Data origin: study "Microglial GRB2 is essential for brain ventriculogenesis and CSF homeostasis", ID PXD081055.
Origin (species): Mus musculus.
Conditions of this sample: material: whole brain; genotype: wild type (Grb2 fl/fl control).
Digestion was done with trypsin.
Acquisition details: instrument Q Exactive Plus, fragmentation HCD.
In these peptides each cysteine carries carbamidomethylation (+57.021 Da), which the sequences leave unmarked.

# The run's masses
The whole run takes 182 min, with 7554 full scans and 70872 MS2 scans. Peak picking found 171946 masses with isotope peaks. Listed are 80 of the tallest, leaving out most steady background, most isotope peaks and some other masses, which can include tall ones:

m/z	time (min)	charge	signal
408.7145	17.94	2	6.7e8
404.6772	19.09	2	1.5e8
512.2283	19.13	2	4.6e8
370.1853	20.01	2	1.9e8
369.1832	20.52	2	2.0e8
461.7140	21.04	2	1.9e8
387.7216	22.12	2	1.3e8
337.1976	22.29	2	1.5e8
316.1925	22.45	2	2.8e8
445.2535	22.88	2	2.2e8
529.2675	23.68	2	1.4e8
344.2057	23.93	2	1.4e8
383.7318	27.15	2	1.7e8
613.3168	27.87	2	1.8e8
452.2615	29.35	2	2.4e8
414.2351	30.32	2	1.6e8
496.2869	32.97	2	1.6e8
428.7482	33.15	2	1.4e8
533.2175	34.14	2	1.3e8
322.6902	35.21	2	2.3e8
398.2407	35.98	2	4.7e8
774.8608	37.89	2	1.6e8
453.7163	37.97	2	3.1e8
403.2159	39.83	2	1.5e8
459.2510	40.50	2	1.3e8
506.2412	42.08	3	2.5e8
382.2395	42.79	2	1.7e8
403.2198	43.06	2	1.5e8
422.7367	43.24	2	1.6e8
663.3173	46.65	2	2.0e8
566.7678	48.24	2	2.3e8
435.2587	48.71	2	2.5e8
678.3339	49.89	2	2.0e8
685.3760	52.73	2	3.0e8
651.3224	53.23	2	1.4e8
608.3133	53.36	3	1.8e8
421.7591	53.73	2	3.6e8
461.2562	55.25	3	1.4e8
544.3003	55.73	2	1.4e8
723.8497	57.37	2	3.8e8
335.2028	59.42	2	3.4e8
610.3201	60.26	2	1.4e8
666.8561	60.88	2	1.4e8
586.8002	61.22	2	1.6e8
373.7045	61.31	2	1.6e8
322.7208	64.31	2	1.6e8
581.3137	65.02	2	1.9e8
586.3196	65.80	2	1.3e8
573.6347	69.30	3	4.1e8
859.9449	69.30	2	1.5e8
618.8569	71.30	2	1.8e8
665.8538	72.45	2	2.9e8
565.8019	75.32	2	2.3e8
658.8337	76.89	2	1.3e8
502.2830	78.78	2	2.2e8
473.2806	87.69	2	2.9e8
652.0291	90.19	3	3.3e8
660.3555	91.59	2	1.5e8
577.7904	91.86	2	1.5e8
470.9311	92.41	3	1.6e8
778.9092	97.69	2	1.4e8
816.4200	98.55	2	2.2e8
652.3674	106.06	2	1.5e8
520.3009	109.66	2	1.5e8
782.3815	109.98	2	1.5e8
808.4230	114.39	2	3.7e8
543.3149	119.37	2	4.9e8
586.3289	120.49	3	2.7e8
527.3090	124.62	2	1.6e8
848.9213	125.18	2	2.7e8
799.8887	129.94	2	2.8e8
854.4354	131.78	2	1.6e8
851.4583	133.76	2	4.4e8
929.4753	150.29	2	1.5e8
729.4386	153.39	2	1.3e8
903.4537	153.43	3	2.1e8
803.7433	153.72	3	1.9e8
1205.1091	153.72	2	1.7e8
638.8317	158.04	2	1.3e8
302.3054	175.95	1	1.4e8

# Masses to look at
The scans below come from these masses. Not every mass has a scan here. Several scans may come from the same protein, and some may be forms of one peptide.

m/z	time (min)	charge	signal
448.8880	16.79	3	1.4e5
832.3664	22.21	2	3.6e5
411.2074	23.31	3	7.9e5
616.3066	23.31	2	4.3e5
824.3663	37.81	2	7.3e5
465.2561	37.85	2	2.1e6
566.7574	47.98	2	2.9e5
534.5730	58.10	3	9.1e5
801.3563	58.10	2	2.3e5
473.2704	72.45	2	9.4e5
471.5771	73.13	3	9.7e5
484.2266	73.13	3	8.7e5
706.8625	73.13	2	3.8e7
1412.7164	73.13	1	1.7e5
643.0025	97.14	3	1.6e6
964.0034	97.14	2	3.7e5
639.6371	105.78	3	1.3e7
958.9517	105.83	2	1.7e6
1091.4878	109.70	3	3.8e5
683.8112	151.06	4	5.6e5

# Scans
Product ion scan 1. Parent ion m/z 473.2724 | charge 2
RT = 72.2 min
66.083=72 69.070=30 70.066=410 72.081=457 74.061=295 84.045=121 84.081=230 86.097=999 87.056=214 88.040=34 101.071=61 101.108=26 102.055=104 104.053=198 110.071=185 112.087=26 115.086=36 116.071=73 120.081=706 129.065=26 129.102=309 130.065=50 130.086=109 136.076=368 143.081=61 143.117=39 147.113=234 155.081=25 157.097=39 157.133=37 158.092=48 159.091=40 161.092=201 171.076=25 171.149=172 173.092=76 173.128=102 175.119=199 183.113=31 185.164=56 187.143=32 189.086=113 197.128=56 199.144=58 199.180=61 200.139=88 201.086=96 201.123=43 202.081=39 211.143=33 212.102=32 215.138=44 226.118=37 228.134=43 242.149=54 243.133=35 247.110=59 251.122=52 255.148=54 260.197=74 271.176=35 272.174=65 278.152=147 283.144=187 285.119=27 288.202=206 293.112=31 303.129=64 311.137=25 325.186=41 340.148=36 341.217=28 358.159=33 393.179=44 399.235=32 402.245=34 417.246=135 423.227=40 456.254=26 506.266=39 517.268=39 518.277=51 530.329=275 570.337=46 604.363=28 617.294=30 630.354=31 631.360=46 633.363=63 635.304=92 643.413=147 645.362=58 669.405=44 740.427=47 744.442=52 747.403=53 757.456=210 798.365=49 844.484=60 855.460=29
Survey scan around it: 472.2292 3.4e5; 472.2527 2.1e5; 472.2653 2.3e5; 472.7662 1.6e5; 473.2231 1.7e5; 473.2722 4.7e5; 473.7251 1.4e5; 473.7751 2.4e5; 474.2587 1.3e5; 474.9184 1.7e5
Match: TSNLLEIR
Estimated probability: 99%
Protein: Immunoglobulin superfamily member 3 (Igsf3, Q6ZQA6)
Peak labels:
86.10,immonium L/I
74.06,a_1
530.33,y_4
87.06,immonium N
757.46,y_6
288.20,y_2
161.09,a_2
175.12,y_1
643.41,y_5
417.25,y_3
84.05,immonium E-H2O
189.09,b_2
102.06,immonium E
303.13,b_3
844.48,y_7
158.09,y_1-NH3
740.43,y_6-NH3
271.18,y_2-NH3
399.24,y_3-H2O
341.22,int(NLL)
285.12,b_3-H2O
112.09,immonium R-NH3
171.08,b_2-H2O

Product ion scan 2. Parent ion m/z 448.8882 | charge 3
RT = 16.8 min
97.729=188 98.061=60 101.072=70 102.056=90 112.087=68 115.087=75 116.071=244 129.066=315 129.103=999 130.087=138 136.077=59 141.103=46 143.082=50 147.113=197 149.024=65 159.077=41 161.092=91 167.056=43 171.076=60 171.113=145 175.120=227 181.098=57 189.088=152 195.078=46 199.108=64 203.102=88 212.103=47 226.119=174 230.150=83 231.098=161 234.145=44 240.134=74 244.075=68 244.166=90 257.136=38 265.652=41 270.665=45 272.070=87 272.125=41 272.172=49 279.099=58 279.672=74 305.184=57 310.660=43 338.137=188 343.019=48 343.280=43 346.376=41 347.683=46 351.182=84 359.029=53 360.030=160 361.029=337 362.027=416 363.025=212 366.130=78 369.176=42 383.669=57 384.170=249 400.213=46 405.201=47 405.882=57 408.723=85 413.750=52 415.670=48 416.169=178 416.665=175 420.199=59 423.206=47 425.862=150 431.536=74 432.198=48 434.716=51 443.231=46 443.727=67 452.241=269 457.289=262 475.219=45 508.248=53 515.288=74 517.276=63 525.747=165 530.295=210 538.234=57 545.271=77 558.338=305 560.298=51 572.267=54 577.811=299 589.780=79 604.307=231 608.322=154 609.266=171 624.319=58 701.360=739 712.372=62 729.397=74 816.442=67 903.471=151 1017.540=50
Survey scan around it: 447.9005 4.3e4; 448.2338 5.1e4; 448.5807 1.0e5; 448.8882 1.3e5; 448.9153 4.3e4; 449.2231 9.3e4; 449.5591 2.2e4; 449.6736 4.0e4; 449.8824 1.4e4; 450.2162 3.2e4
Match: NPTESSGNTGRPK
Estimated probability: 99%
Protein: Metabotropic glycine receptor (Gpr158, Q8C419)
Peak labels:
129.10,y_1-H2O
558.34,y_5
452.24,y_9 2+
457.29,y_4
147.11,y_1
903.47,y_9
130.09,y_1-NH3
244.17,y_2
102.06,immonium E
408.72,y_8 2+
729.40,y_7
279.67,y_5 2+
112.09,immonium R-NH3
816.44,y_8
443.73,y_9-NH3 2+
712.37,y_7-NH3
508.25,y_10-NH3 2+
212.10,b_2
400.21,y_8-NH3 2+
195.08,b_2-NH3
443.23,y_9-H2O 2+
270.67,y_5-H2O 2+

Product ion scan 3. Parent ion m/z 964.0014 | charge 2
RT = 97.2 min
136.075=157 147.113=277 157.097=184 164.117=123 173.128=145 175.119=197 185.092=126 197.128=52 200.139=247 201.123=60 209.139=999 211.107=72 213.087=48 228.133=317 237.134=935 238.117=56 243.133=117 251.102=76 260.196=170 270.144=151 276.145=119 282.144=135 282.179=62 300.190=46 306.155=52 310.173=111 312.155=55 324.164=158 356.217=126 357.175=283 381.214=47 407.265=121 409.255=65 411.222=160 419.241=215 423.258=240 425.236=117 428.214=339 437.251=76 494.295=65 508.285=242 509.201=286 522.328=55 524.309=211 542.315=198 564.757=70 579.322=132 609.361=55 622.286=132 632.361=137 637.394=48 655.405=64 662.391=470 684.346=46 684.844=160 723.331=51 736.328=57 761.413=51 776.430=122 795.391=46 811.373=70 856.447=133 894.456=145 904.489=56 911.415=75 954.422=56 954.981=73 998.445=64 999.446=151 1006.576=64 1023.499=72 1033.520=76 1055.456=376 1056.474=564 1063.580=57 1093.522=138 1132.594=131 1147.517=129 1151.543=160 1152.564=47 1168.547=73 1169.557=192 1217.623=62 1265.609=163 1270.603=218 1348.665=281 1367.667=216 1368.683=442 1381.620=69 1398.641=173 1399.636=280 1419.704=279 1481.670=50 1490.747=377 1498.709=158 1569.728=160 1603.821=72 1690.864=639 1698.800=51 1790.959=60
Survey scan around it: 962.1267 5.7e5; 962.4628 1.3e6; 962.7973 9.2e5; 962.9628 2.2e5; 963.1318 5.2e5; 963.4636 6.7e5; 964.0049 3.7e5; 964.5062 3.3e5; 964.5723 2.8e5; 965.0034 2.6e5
Match: HVSIAASEVEQNPASFLK
Estimated probability: 99%
Protein: Metabotropic glycine receptor (Gpr158, Q8C419)
Peak labels:
209.14,a_2
237.13,b_2
1690.86,y_16
662.39,y_6
1490.75,y_14
1348.67,y_12
1419.70,y_13
147.11,y_1
508.29,b_5
419.24,b_4-H2O
260.20,y_2
1265.61,b_12
1151.54,b_11
324.16,b_3
894.46,b_9
579.32,b_6
1132.59,y_10
776.43,y_7
407.27,y_3
1033.52,y_9
437.25,b_4
954.98,precursor-H2O 2+
1023.50,b_10
1603.82,y_15
409.26,a_4
494.30,y_4
282.18,int(VSI-H2O)
904.49,y_8
306.16,b_3-H2O
300.19,int(VSI)
795.39,b_8
Likely co-fragmented peptide: NLEAVETLGSTSTICSDK/2 at m/z 962.96, with b_2 228.13, b_3 357.18, b_4 428.21, y_4 509.20, y_5 622.29, y_6 723.33, y_8 911.42, y_9 998.45, y_10 1055.46, y_11 1168.55, y_13 1398.64

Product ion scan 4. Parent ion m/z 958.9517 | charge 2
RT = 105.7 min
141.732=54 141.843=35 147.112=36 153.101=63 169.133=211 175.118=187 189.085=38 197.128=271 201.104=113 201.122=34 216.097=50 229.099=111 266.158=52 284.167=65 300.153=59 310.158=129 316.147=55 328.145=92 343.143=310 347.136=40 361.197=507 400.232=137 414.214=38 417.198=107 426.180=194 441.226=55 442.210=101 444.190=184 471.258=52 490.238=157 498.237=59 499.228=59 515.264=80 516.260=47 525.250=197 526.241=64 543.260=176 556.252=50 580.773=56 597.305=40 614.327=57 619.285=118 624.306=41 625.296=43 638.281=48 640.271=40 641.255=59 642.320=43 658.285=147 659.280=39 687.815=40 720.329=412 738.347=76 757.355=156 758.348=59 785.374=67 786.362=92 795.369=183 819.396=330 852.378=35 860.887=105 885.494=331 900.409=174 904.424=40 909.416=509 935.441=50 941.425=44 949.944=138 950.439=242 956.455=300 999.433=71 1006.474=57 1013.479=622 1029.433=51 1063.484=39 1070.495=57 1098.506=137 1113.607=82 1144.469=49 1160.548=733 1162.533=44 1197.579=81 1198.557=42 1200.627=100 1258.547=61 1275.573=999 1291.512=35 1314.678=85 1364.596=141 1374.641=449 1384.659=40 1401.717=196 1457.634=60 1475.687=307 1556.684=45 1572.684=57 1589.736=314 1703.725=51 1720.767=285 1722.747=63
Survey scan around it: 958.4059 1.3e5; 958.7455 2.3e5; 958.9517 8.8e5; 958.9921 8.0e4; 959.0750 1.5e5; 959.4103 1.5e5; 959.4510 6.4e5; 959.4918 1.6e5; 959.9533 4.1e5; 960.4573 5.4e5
Match: VPMNTVDFGHVTEEWR
Estimated probability: 99%
Protein: Synaptotagmin-1 (Syt1, P46096)
Peak labels:
1275.57,y_10
1160.55,y_9
1013.48,y_8
909.42,y_15 2+
361.20,y_2
1374.64,y_11
720.33,y_5
819.40,y_6
1589.74,y_13
343.14,int(PMN)
1475.69,y_12
956.46,y_7
1720.77,y_14
197.13,b_2
950.44,precursor-NH3 2+
169.13,a_2
525.25,b_5-H2O
175.12,y_1
444.19,int(PMNT)
795.37,y_13 2+
543.26,b_5
900.41,y_15-H2O 2+
490.24,y_3
757.36,b_7
658.29,int(PMNTVD)
949.94,precursor-H2O 2+
1098.51,b_10
310.16,b_3-H2O
619.29,y_4
201.10,int(PM-CO)
229.10,int(PM)
860.89,y_14 2+
442.21,b_4
786.36,y_13-H2O 2+
1197.58,b_11
515.26,a_5
738.35,y_12 2+
1258.55,y_10-NH3
498.24,y_8-H2O 2+
1572.68,y_13-NH3
580.77,y_9 2+
316.15,int(TVD)
441.23,int(FGHV)
1703.73,y_14-NH3
216.10,int(NT)
638.28,y_10 2+
1556.68,b_14
625.30,b_6-NH3
642.32,b_6
687.82,y_11 2+
904.42,b_8
347.14,int(MNT)
414.21,a_4
852.38,y_14-NH3 2+
201.12,int(TV)

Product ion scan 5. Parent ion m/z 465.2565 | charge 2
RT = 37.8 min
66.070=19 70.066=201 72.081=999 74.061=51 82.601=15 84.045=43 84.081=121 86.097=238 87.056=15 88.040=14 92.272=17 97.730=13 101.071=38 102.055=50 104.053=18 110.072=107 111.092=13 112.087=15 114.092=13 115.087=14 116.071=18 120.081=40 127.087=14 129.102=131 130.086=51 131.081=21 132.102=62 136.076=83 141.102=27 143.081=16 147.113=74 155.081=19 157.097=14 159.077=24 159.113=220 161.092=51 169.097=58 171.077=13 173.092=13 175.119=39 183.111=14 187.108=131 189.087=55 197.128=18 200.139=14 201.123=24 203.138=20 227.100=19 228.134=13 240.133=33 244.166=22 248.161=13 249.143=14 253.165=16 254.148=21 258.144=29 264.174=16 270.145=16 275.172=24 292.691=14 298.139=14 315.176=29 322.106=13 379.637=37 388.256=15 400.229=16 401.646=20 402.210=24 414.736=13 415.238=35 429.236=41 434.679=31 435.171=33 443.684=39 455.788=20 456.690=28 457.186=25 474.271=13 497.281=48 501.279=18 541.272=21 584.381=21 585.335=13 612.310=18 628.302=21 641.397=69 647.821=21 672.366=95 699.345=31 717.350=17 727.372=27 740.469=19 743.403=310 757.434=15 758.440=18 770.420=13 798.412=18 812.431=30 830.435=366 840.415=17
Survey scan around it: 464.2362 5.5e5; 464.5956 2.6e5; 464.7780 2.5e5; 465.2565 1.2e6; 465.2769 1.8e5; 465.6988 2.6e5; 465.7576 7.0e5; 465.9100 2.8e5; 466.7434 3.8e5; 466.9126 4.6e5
Match: VSASRPEAL
Estimated probability: 99%
Protein: Synaptotagmin-1 (Syt1, P46096)
Peak labels:
72.08,immonium V
830.44,y_8
743.40,y_7
86.10,immonium L/I
159.11,a_2
70.07,immonium P
187.11,b_2
672.37,y_6
132.10,y_1
169.10,b_2-H2O
102.06,immonium E
84.05,immonium E-H2O
429.24,y_4
240.13,b_3-H2O
812.43,y_8-H2O
315.18,int(ASR)
258.14,b_3
727.37,b_7
159.08,int(SA)
402.21,int(SASR)
131.08,int(SA-CO)
203.14,y_2
227.10,int(PE)
798.41,b_8
501.28,b_5
112.09,immonium R-NH3
298.14,int(PEA)
114.09,y_1-H2O
585.34,y_5
770.42,a_8

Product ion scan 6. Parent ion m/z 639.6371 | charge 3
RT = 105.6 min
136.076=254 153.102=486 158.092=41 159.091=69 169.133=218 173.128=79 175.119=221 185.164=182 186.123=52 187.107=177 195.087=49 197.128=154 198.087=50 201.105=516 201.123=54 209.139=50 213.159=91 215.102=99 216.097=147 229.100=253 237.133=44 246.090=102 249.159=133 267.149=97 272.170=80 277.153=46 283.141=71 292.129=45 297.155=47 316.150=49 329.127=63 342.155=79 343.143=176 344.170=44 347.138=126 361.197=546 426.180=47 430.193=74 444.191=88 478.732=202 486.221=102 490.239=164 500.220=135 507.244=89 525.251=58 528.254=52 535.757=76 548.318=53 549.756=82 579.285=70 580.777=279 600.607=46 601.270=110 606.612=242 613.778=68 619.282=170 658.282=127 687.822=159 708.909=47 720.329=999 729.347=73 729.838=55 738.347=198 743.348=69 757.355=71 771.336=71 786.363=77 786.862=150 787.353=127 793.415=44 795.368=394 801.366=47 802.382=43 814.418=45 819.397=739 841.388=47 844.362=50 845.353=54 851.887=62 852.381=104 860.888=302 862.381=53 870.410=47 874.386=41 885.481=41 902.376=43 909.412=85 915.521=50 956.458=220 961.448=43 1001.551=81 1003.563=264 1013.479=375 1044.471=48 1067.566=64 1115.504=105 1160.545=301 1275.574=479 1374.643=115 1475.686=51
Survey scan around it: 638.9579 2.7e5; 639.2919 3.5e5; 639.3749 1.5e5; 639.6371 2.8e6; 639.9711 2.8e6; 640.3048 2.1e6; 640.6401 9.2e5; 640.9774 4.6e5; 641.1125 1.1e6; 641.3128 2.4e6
The same neutral mass as scan 4, in a different charge state and at about the same time. Shared peaks include that scan's y_10, y_11, y_11 2+, y_12, y_12 2+, y_13 2+, y_14 2+ and y_15 2+.
Match: VPMNTVDFGHVTEEWR
Estimated probability: 99%
Protein: Synaptotagmin-1 (Syt1, P46096)
Peak labels:
720.33,y_5
819.40,y_6
361.20,y_2
201.11,int(PM-CO)
1275.57,y_10
795.37,y_13 2+
1013.48,y_8
860.89,y_14 2+
1160.55,y_9
580.78,y_9 2+
229.10,int(PM)
606.61,y_15 3+
175.12,y_1
956.46,y_7
169.13,a_2
478.73,y_7 2+
738.35,y_12 2+
187.11,int(VD-CO)
343.14,int(PMN)
619.28,y_4
490.24,y_3
687.82,y_11 2+
197.13,b_2
786.86,y_13-NH3 2+
216.10,int(NT)
658.28,int(PMNTVD)
347.14,int(MNT)
1374.64,y_11
601.27,y_4-H2O
852.38,y_14-NH3 2+
246.09,int(MN)
215.10,int(VD)
507.24,y_8 2+
444.19,int(PMNT)
909.41,y_15 2+
549.76,b_10 2+
342.16,int(FGH)
173.13,int(TV-CO)
786.36,y_13-H2O 2+
430.19,int(NTVD)
729.35,y_12-H2O 2+
757.36,b_7
159.09,immonium W
329.13,int(MNT-H2O)
851.89,y_14-H2O 2+
525.25,b_5-H2O
729.84,y_12-NH3 2+
201.12,int(TV)
1475.69,y_12
209.14,int(HV-CO)
198.09,int(NT-H2O)
316.15,int(TVD)
195.09,int(GH)
237.13,int(HV)
344.17,y_2-NH3
961.45,b_9
158.09,y_1-NH3

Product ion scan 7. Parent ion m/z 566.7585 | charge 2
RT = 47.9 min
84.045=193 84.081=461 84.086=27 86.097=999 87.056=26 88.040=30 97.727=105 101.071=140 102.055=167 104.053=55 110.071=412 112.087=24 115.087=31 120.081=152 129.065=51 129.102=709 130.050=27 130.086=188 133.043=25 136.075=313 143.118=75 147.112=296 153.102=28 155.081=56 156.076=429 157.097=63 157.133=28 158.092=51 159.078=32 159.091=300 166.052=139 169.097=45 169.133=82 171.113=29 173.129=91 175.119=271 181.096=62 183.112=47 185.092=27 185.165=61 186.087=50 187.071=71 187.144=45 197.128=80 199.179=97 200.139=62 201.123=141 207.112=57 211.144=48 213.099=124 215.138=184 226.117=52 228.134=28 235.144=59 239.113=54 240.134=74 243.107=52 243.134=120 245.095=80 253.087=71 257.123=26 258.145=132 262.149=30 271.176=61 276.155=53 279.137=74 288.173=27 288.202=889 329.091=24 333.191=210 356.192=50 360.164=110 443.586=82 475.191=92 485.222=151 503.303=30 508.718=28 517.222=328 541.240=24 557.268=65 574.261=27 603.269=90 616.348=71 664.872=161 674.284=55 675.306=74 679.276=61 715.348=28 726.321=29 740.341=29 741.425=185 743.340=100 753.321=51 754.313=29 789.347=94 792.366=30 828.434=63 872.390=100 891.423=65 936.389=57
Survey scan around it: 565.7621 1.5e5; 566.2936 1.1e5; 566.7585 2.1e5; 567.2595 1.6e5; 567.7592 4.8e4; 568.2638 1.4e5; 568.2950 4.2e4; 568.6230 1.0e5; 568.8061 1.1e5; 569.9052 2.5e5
Against scan 4, this peptide measures about 784.39 Da lighter. The peaks in common include scan 4's b_2. Moved by the same mass, divided by the ion's charge: that scan's y_14 to 936.39 (y_8 here), y_15 2+ to 517.22 (y_9 2+ here).
Match: VPM[Oxidation]NTVDFGH
Estimated probability: 99%
Protein: Synaptotagmin-1 (Syt1, P46096)
Peak labels:
156.08,y_1
110.07,immonium H
517.22,y_9 2+
120.08,immonium F
485.22,y_9-CH4SO 2+
213.10,y_2
360.16,y_3
872.39,y_8-CH4SO
789.35,y_7
475.19,y_4
169.13,a_2
197.13,b_2
675.31,y_6
936.39,y_8
104.05,immonium M
88.04,immonium D
574.26,y_5
87.06,immonium N
541.24,b_5-H2O

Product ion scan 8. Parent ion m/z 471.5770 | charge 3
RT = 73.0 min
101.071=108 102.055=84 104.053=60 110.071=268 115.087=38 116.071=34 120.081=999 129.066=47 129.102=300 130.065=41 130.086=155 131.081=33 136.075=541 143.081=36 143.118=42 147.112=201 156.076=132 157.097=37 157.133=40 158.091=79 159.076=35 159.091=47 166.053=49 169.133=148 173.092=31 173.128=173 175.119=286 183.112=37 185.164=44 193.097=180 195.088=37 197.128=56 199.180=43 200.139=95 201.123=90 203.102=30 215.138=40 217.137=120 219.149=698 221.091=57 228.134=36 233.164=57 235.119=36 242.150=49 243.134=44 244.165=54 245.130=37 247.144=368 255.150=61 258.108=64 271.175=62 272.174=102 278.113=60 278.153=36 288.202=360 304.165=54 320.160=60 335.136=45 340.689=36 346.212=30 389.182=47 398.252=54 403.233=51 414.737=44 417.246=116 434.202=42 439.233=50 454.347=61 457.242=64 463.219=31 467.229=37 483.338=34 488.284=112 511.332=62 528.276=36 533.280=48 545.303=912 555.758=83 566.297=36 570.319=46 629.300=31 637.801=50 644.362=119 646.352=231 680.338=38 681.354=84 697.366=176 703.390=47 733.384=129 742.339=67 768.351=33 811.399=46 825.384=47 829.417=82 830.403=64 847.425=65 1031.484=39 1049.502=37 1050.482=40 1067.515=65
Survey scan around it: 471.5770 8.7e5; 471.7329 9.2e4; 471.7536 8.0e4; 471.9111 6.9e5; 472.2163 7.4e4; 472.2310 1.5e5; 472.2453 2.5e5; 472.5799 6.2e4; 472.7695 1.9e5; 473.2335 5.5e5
Match: VFVGYNSTGAELR
Estimated probability: 99%
Protein: Synaptotagmin-1 (Syt1, P46096)
Peak labels:
120.08,immonium F
545.30,y_5
219.15,a_2
136.08,immonium Y
247.14,b_2
288.20,y_2
129.10,int(VG-CO)
175.12,y_1
646.35,y_6
193.10,int(GY-CO)
733.38,y_7
417.25,y_3
488.28,y_4
101.07,int(GA-CO)
102.06,immonium E
829.42,y_8-H2O
158.09,y_1-NH3
1067.52,y_10
847.43,y_8
258.11,int(GAE)
830.40,y_8-NH3
271.18,y_2-NH3
320.16,int(VGY)
278.11,int(YN)
221.09,int(GY)
304.17,int(FVG)
403.23,b_4
129.07,int(GA)
335.14,int(GYN)
243.13,int(EL)
434.20,int(VGYN)
215.14,int(EL-CO)
1050.48,y_10-NH3
680.34,b_6
1049.50,y_10-H2O
467.23,int(FVGY)
157.10,int(VG)
528.28,y_5-NH3
566.30,b_5
159.08,int(TG)
131.08,int(TG-CO)
346.21,b_3

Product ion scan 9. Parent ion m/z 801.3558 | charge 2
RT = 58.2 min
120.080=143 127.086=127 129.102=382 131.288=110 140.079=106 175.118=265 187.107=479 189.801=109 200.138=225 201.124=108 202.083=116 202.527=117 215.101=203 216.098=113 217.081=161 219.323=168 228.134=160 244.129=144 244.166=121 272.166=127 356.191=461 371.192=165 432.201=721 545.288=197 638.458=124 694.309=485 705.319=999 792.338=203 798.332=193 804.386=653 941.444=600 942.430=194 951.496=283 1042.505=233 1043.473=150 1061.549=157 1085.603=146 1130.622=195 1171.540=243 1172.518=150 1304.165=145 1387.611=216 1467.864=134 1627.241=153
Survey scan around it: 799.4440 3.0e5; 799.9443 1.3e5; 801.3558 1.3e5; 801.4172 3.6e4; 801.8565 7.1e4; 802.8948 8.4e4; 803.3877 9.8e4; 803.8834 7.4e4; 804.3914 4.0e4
Match: DVSEETHVCLPCR
Estimated probability: 99%
Protein: Metabotropic glycine receptor (Gpr158, Q8C419)
Peak labels:
705.32,y_5
432.20,y_3
804.39,y_6
941.44,y_7
694.31,y_11 2+
187.11,a_2
175.12,y_1
1171.54,y_9
1042.51,y_8
1387.61,y_11
792.34,precursor-H2O 2+
215.10,b_2
545.29,y_4
798.33,b_7
217.08,int(SE)

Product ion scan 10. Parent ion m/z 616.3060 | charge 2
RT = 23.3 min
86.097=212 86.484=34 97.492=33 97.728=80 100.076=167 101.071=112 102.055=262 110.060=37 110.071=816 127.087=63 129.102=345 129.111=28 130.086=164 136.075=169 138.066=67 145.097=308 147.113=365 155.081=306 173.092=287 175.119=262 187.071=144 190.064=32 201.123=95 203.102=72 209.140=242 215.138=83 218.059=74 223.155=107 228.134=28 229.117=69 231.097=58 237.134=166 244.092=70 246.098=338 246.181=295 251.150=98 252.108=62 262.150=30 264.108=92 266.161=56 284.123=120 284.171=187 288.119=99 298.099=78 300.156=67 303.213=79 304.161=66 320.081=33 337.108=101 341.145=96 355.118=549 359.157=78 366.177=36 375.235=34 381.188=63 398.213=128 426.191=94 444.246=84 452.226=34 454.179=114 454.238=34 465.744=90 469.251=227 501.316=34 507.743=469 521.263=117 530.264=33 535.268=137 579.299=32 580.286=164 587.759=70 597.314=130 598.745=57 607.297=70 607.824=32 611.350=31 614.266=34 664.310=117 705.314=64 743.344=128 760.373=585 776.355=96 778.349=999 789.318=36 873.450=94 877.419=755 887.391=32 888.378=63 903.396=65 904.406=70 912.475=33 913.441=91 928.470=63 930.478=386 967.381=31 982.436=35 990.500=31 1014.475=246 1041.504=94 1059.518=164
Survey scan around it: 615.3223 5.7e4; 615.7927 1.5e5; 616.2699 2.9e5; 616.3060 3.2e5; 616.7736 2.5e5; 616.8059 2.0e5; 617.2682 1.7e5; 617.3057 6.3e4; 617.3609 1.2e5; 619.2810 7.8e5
Match: ATEGLYQANHK
Estimated probability: 99%
Protein: Metabotropic glycine receptor (Gpr158, Q8C419)
Peak labels:
110.07,immonium H
760.37,y_6
930.48,y_8
147.11,y_1
129.10,y_1-H2O
145.10,a_2
155.08,b_2-H2O
173.09,b_2
102.06,immonium E
469.25,y_4
86.10,immonium L/I
284.17,y_2
136.08,immonium Y
1059.52,y_9
130.09,y_1-NH3
580.29,y_5-NH3
597.31,y_5
398.21,y_3
743.34,y_6-NH3
284.12,b_3-H2O
521.26,y_9-H2O 2+
101.07,immonium Q
288.12,int(TEG)
341.15,b_4-H2O
873.45,y_7
1041.50,y_9-H2O
465.74,y_8 2+
359.16,b_4
607.30,precursor-H2O 2+
300.16,int(EGL)
381.19,y_3-NH3
266.16,y_2-H2O
452.23,y_4-NH3
530.26,y_9 2+

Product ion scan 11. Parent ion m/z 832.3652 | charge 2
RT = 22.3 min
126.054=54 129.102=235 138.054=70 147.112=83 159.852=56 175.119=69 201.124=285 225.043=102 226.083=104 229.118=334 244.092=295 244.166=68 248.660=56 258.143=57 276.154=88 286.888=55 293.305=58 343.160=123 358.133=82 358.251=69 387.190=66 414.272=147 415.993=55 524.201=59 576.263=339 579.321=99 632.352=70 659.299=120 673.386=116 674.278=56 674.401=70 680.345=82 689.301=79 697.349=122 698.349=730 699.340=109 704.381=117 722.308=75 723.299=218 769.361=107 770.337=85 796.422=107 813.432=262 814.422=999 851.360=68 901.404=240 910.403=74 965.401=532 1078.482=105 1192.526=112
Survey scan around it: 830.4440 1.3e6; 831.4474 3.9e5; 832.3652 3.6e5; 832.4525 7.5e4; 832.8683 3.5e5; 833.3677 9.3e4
Match: VENENLNQM[Oxidation]GDQEK
Estimated probability: 99%
Protein: Metabotropic glycine receptor (Gpr158, Q8C419)
Peak labels:
965.40,y_8
576.26,y_5
229.12,b_2
201.12,a_2
901.40,y_8-CH4SO
129.10,y_1-H2O
723.30,y_6
343.16,b_3
659.30,y_6-CH4SO
1192.53,y_10
699.34,b_6
1078.48,y_9
276.15,y_2
147.11,y_1
358.13,int(NEN)
851.36,y_7
387.19,y_3-NH3
258.14,y_2-H2O

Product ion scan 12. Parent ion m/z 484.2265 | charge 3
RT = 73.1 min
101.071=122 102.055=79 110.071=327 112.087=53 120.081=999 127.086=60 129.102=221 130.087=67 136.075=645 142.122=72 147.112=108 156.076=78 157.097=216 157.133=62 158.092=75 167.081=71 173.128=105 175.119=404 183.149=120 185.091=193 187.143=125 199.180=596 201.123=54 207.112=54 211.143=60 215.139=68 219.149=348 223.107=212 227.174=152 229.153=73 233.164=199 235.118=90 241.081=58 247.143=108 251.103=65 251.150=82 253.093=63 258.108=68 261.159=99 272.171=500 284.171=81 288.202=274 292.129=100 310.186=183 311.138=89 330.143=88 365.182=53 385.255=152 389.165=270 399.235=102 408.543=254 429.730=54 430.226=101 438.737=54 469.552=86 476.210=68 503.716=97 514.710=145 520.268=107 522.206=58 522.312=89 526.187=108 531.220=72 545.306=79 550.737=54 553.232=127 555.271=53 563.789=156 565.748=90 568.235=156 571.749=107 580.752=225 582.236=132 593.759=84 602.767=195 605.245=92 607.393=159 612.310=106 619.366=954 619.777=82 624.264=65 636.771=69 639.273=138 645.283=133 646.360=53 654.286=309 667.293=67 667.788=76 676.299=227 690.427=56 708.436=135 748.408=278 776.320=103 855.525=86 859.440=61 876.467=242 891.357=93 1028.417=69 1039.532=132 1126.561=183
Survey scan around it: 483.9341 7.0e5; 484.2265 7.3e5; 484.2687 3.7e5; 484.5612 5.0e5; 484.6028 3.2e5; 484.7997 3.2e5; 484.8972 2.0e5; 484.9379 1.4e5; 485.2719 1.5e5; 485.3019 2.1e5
Against scan 8, this peptide measures about 37.95 Da heavier. The peaks in common include scan 8's b_2, y_1 and y_2.
Match: VFVGYNSTGAELR + a calcium ion in place of two protons (+37.947 Da) (site open)
Estimated probability: 55%
Protein: Synaptotagmin-1 (Syt1, P46096), if the peptide is right
Peak labels:
120.08,immonium F
136.08,immonium Y
175.12,y_1
219.15,a_2
288.20,y_2
676.30,y_12 2+
602.77,y_11 2+
553.23,y_10 2+
247.14,b_2
292.13,y_5 2+
593.76,y_11-H2O 2+
667.79,y_12-NH3 2+
158.09,y_1-NH3
667.29,y_12-H2O 2+
112.09,immonium R-NH3

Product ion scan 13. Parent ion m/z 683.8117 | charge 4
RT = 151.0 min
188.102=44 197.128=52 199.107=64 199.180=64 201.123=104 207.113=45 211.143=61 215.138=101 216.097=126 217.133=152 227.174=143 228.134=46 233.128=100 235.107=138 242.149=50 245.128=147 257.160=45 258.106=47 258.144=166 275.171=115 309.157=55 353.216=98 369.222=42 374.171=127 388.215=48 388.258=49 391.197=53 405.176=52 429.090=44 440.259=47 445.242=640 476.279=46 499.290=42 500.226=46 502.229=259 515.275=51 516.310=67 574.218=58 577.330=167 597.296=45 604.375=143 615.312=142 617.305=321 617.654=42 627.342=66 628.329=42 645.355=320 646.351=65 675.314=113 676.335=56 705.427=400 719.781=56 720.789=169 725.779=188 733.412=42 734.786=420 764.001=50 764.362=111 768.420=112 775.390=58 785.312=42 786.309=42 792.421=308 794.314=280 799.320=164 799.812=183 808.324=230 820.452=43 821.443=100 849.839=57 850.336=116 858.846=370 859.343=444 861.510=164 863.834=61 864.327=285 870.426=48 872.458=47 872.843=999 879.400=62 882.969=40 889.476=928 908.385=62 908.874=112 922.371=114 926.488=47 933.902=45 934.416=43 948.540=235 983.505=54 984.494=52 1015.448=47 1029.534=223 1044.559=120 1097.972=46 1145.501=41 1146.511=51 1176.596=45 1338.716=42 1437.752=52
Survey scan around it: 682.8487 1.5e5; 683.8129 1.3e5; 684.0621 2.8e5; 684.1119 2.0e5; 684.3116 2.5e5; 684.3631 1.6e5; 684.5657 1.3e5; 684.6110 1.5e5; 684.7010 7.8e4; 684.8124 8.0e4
Match: NTLNPYYNESFSFEVPFEQIQK with a potassium ion in place of a proton (+37.956 Da); the site is not settled
Estimated probability: 90%
Protein: Synaptotagmin-1 (Syt1, P46096)
Peak labels:
889.48,y_7
445.24,y_7 2+
645.36,y_5
792.42,y_6
502.23,int(PFEQ)
258.14,y_2-NH3
615.31,int(PFEQI)
374.17,int(PFE)
216.10,b_2
275.17,y_2
516.31,y_4
627.34,y_5-H2O
775.39,y_6-NH3
405.18,int(FEQ)
388.26,y_3
1015.45,y_16 2+
872.46,y_7-NH3
257.16,y_2-H2O
188.10,a_2
499.29,y_4-NH3
628.33,y_5-NH3
1145.50,y_18 2+

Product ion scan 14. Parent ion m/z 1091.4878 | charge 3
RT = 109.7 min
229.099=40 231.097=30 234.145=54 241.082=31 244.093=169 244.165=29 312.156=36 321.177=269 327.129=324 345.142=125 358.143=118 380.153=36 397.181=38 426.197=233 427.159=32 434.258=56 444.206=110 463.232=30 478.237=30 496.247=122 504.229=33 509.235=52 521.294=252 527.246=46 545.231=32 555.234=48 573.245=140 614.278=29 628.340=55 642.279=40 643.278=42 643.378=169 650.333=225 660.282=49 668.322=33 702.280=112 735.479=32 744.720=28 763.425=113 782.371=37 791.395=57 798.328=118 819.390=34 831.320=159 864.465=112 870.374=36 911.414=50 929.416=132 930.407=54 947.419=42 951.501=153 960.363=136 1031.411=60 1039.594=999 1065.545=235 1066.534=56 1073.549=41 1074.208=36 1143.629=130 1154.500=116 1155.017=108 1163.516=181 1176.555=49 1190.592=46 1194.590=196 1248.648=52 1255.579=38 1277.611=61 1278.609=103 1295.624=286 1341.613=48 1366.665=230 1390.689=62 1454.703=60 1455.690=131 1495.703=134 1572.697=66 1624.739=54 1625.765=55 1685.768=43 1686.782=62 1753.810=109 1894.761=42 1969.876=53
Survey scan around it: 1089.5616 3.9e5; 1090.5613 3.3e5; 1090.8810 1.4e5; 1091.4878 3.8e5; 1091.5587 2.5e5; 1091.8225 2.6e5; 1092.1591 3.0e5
Match: DQTVESSSLPMESQEEEATENSTLESLSSK
Estimated probability: 99%
Protein: Metabotropic glycine receptor (Gpr158, Q8C419)
Peak labels:
327.13,b_3-H2O
1295.62,y_12
321.18,y_3
521.29,y_5
1065.55,y_10
426.20,b_4-H2O
1366.67,y_13
650.33,y_6
1194.59,y_11
1163.52,y_21 2+
244.09,b_2
951.50,y_9
573.25,b_5
1495.70,y_14
929.42,b_9-H2O
345.14,b_3
358.14,int(PME)
1154.50,y_21-H2O 2+
763.43,y_7
702.28,int(PMESQE)
864.47,y_8
444.21,b_4
1753.81,y_16
1155.02,y_21-NH3 2+
1278.61,y_12-NH3
1277.61,y_12-H2O
434.26,y_4
930.41,b_9-NH3
234.15,y_2
1624.74,y_15
660.28,b_6
1176.56,y_11-H2O
555.23,b_5-H2O
1341.61,y_25-H2O 2+
947.42,b_9
229.10,int(PM)
642.28,b_6-H2O
231.10,int(TE)

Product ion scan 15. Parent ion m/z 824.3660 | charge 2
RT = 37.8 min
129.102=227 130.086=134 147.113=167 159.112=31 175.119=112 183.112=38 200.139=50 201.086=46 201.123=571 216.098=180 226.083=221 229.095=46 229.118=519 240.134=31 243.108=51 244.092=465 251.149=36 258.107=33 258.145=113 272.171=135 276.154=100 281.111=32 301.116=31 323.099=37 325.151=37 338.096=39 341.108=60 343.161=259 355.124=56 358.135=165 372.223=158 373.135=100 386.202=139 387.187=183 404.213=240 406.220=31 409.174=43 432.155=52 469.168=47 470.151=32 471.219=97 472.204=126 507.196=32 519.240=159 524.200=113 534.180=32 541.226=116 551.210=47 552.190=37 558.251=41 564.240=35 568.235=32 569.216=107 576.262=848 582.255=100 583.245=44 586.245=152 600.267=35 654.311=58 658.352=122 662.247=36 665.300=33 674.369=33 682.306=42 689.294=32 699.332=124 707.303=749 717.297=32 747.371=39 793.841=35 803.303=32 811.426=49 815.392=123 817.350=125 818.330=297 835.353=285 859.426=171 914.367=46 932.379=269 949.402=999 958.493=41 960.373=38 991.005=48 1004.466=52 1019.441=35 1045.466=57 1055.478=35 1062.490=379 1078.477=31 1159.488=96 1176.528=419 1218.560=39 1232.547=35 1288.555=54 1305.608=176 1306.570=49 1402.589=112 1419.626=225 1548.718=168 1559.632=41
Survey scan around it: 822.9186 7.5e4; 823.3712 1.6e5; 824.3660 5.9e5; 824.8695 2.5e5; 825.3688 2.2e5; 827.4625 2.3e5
Compared with scan 11, the neutral mass is about 16.00 Da lighter. Shared peaks include scan 11's b_2, b_3, b_6, y_1, y_2 and y_5. Moved by the same mass: scan 11's y_6 to 707.30, y_7 to 835.35, y_8 to 949.40, y_9 to 1062.49, y_10 to 1176.53.
Match: VENENLNQMGDQEK
Estimated probability: 99%
Protein: Metabotropic glycine receptor (Gpr158, Q8C419)
Peak labels:
949.40,y_8
576.26,y_5
707.30,y_6
201.12,a_2
229.12,b_2
244.09,int(EN)
1176.53,y_10
1062.49,y_9
818.33,y_7-NH3
835.35,y_7
932.38,y_8-NH3
343.16,b_3
404.21,y_3
129.10,y_1-H2O
1419.63,y_12
226.08,int(EN-H2O)
387.19,y_3-NH3
216.10,int(EN-CO)
147.11,y_1
358.14,int(NEN)
519.24,y_4
586.25,b_5
386.20,y_3-H2O
130.09,y_1-NH3
472.20,b_4
817.35,y_7-H2O
699.33,b_6
258.15,y_2-H2O
1402.59,y_12-NH3
569.22,b_5-NH3
373.14,int(ENE)
276.15,y_2
471.22,int(NENL)
1045.47,y_9-NH3
355.12,int(ENE-H2O)
1288.56,y_11-NH3
432.16,int(QMGD)
243.11,int(NQ)
409.17,y_7-H2O 2+
682.31,b_6-NH3
558.25,y_5-H2O
325.15,b_3-H2O
258.11,int(QE)
568.24,b_5-H2O
689.29,y_6-H2O
301.12,int(GDQ)

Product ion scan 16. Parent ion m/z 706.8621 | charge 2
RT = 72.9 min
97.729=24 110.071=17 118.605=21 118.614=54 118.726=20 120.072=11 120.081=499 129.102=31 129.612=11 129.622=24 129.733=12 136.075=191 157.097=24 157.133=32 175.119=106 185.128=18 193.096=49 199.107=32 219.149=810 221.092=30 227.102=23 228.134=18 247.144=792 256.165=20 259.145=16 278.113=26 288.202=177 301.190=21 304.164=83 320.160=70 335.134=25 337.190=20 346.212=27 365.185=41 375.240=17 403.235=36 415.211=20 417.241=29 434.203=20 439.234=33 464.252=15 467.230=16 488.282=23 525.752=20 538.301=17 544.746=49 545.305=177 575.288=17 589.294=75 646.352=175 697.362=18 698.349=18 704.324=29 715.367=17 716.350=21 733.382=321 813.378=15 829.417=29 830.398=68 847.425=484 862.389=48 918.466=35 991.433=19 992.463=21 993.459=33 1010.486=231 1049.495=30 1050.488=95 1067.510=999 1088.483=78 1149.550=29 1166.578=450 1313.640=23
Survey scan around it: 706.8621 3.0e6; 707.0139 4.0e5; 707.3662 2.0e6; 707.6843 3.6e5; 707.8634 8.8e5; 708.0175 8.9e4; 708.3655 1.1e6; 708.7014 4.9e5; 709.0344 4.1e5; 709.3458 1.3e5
The same neutral mass as scan 8, at another charge and at about the same time. Shared peaks include that scan's y_2, y_3, y_4, y_5, y_6, y_7, y_8 and y_10.
Match: VFVGYNSTGAELR
Estimated probability: 99%
Protein: Synaptotagmin-1 (Syt1, P46096)
Peak labels:
1067.51,y_10
219.15,a_2
247.14,b_2
120.08,immonium F
847.43,y_8
1166.58,y_11
733.38,y_7
1010.49,y_9
136.08,immonium Y
545.31,y_5
288.20,y_2
646.35,y_6
175.12,y_1
1050.49,y_10-NH3
304.16,int(FVG)
320.16,int(VGY)
830.40,y_8-NH3
193.10,int(GY-CO)
403.24,b_4
993.46,y_9-NH3
129.10,int(VG-CO)
1049.50,y_10-H2O
221.09,int(GY)
829.42,y_8-H2O
1149.55,y_11-NH3
417.24,y_3
346.21,b_3
278.11,int(YN)
335.13,int(GYN)
157.10,int(VG)
1313.64,y_12
488.28,y_4
716.35,y_7-NH3
434.20,int(VGYN)
415.21,y_8-H2O 2+
698.35,precursor-NH3 2+
715.37,y_7-H2O
375.24,a_4
467.23,int(FVGY)

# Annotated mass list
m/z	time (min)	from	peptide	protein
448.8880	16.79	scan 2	NPTESSGNTGRPK	Gpr158
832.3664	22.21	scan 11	VENENLNQM[Oxidation]GDQEK	Gpr158
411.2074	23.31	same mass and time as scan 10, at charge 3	ATEGLYQANHK	Gpr158
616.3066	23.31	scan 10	ATEGLYQANHK	Gpr158
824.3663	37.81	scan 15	VENENLNQMGDQEK	Gpr158
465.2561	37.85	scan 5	VSASRPEAL	Syt1
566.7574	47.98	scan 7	VPM[Oxidation]NTVDFGH	Syt1
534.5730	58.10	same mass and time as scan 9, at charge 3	DVSEETHVCLPCR	Gpr158
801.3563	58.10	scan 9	DVSEETHVCLPCR	Gpr158
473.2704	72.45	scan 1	TSNLLEIR	Igsf3
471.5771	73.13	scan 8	VFVGYNSTGAELR	Syt1
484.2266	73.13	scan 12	VFVGYNSTGAELR plus a calcium ion in place of two protons (+37.947 Da), site not determined (uncertain)	Syt1, if the peptide is right
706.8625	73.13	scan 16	VFVGYNSTGAELR	Syt1
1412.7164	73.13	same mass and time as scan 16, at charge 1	VFVGYNSTGAELR	Syt1
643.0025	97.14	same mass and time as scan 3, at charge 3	HVSIAASEVEQNPASFLK	Gpr158
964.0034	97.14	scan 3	HVSIAASEVEQNPASFLK	Gpr158
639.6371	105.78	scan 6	VPMNTVDFGHVTEEWR	Syt1
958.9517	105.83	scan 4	VPMNTVDFGHVTEEWR	Syt1
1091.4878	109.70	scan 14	DQTVESSSLPMESQEEEATENSTLESLSSK	Gpr158
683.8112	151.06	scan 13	NTLNPYYNESFSFEVPFEQIQK with a potassium ion in place of a proton (+37.956 Da) (unlocalised)	Syt1

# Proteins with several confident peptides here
- Scans 2, 3, 9, 10, 11, 14 and 15: 6 peptides of Metabotropic glycine receptor (Gpr158, Q8C419). These scans cover residues 384-396, 791-803, 826-855, 1022-1039, 1048-1058 and 1123-1136 of its 1200 residues.
- Scans 4, 5, 6, 7, 8, 13 and 16: 5 peptides of Synaptotagmin-1 (Syt1, P46096). These scans cover residues 2-10, 245-260, 333-354 and 376-388 of its 421 residues. Scan 12 may belong here too.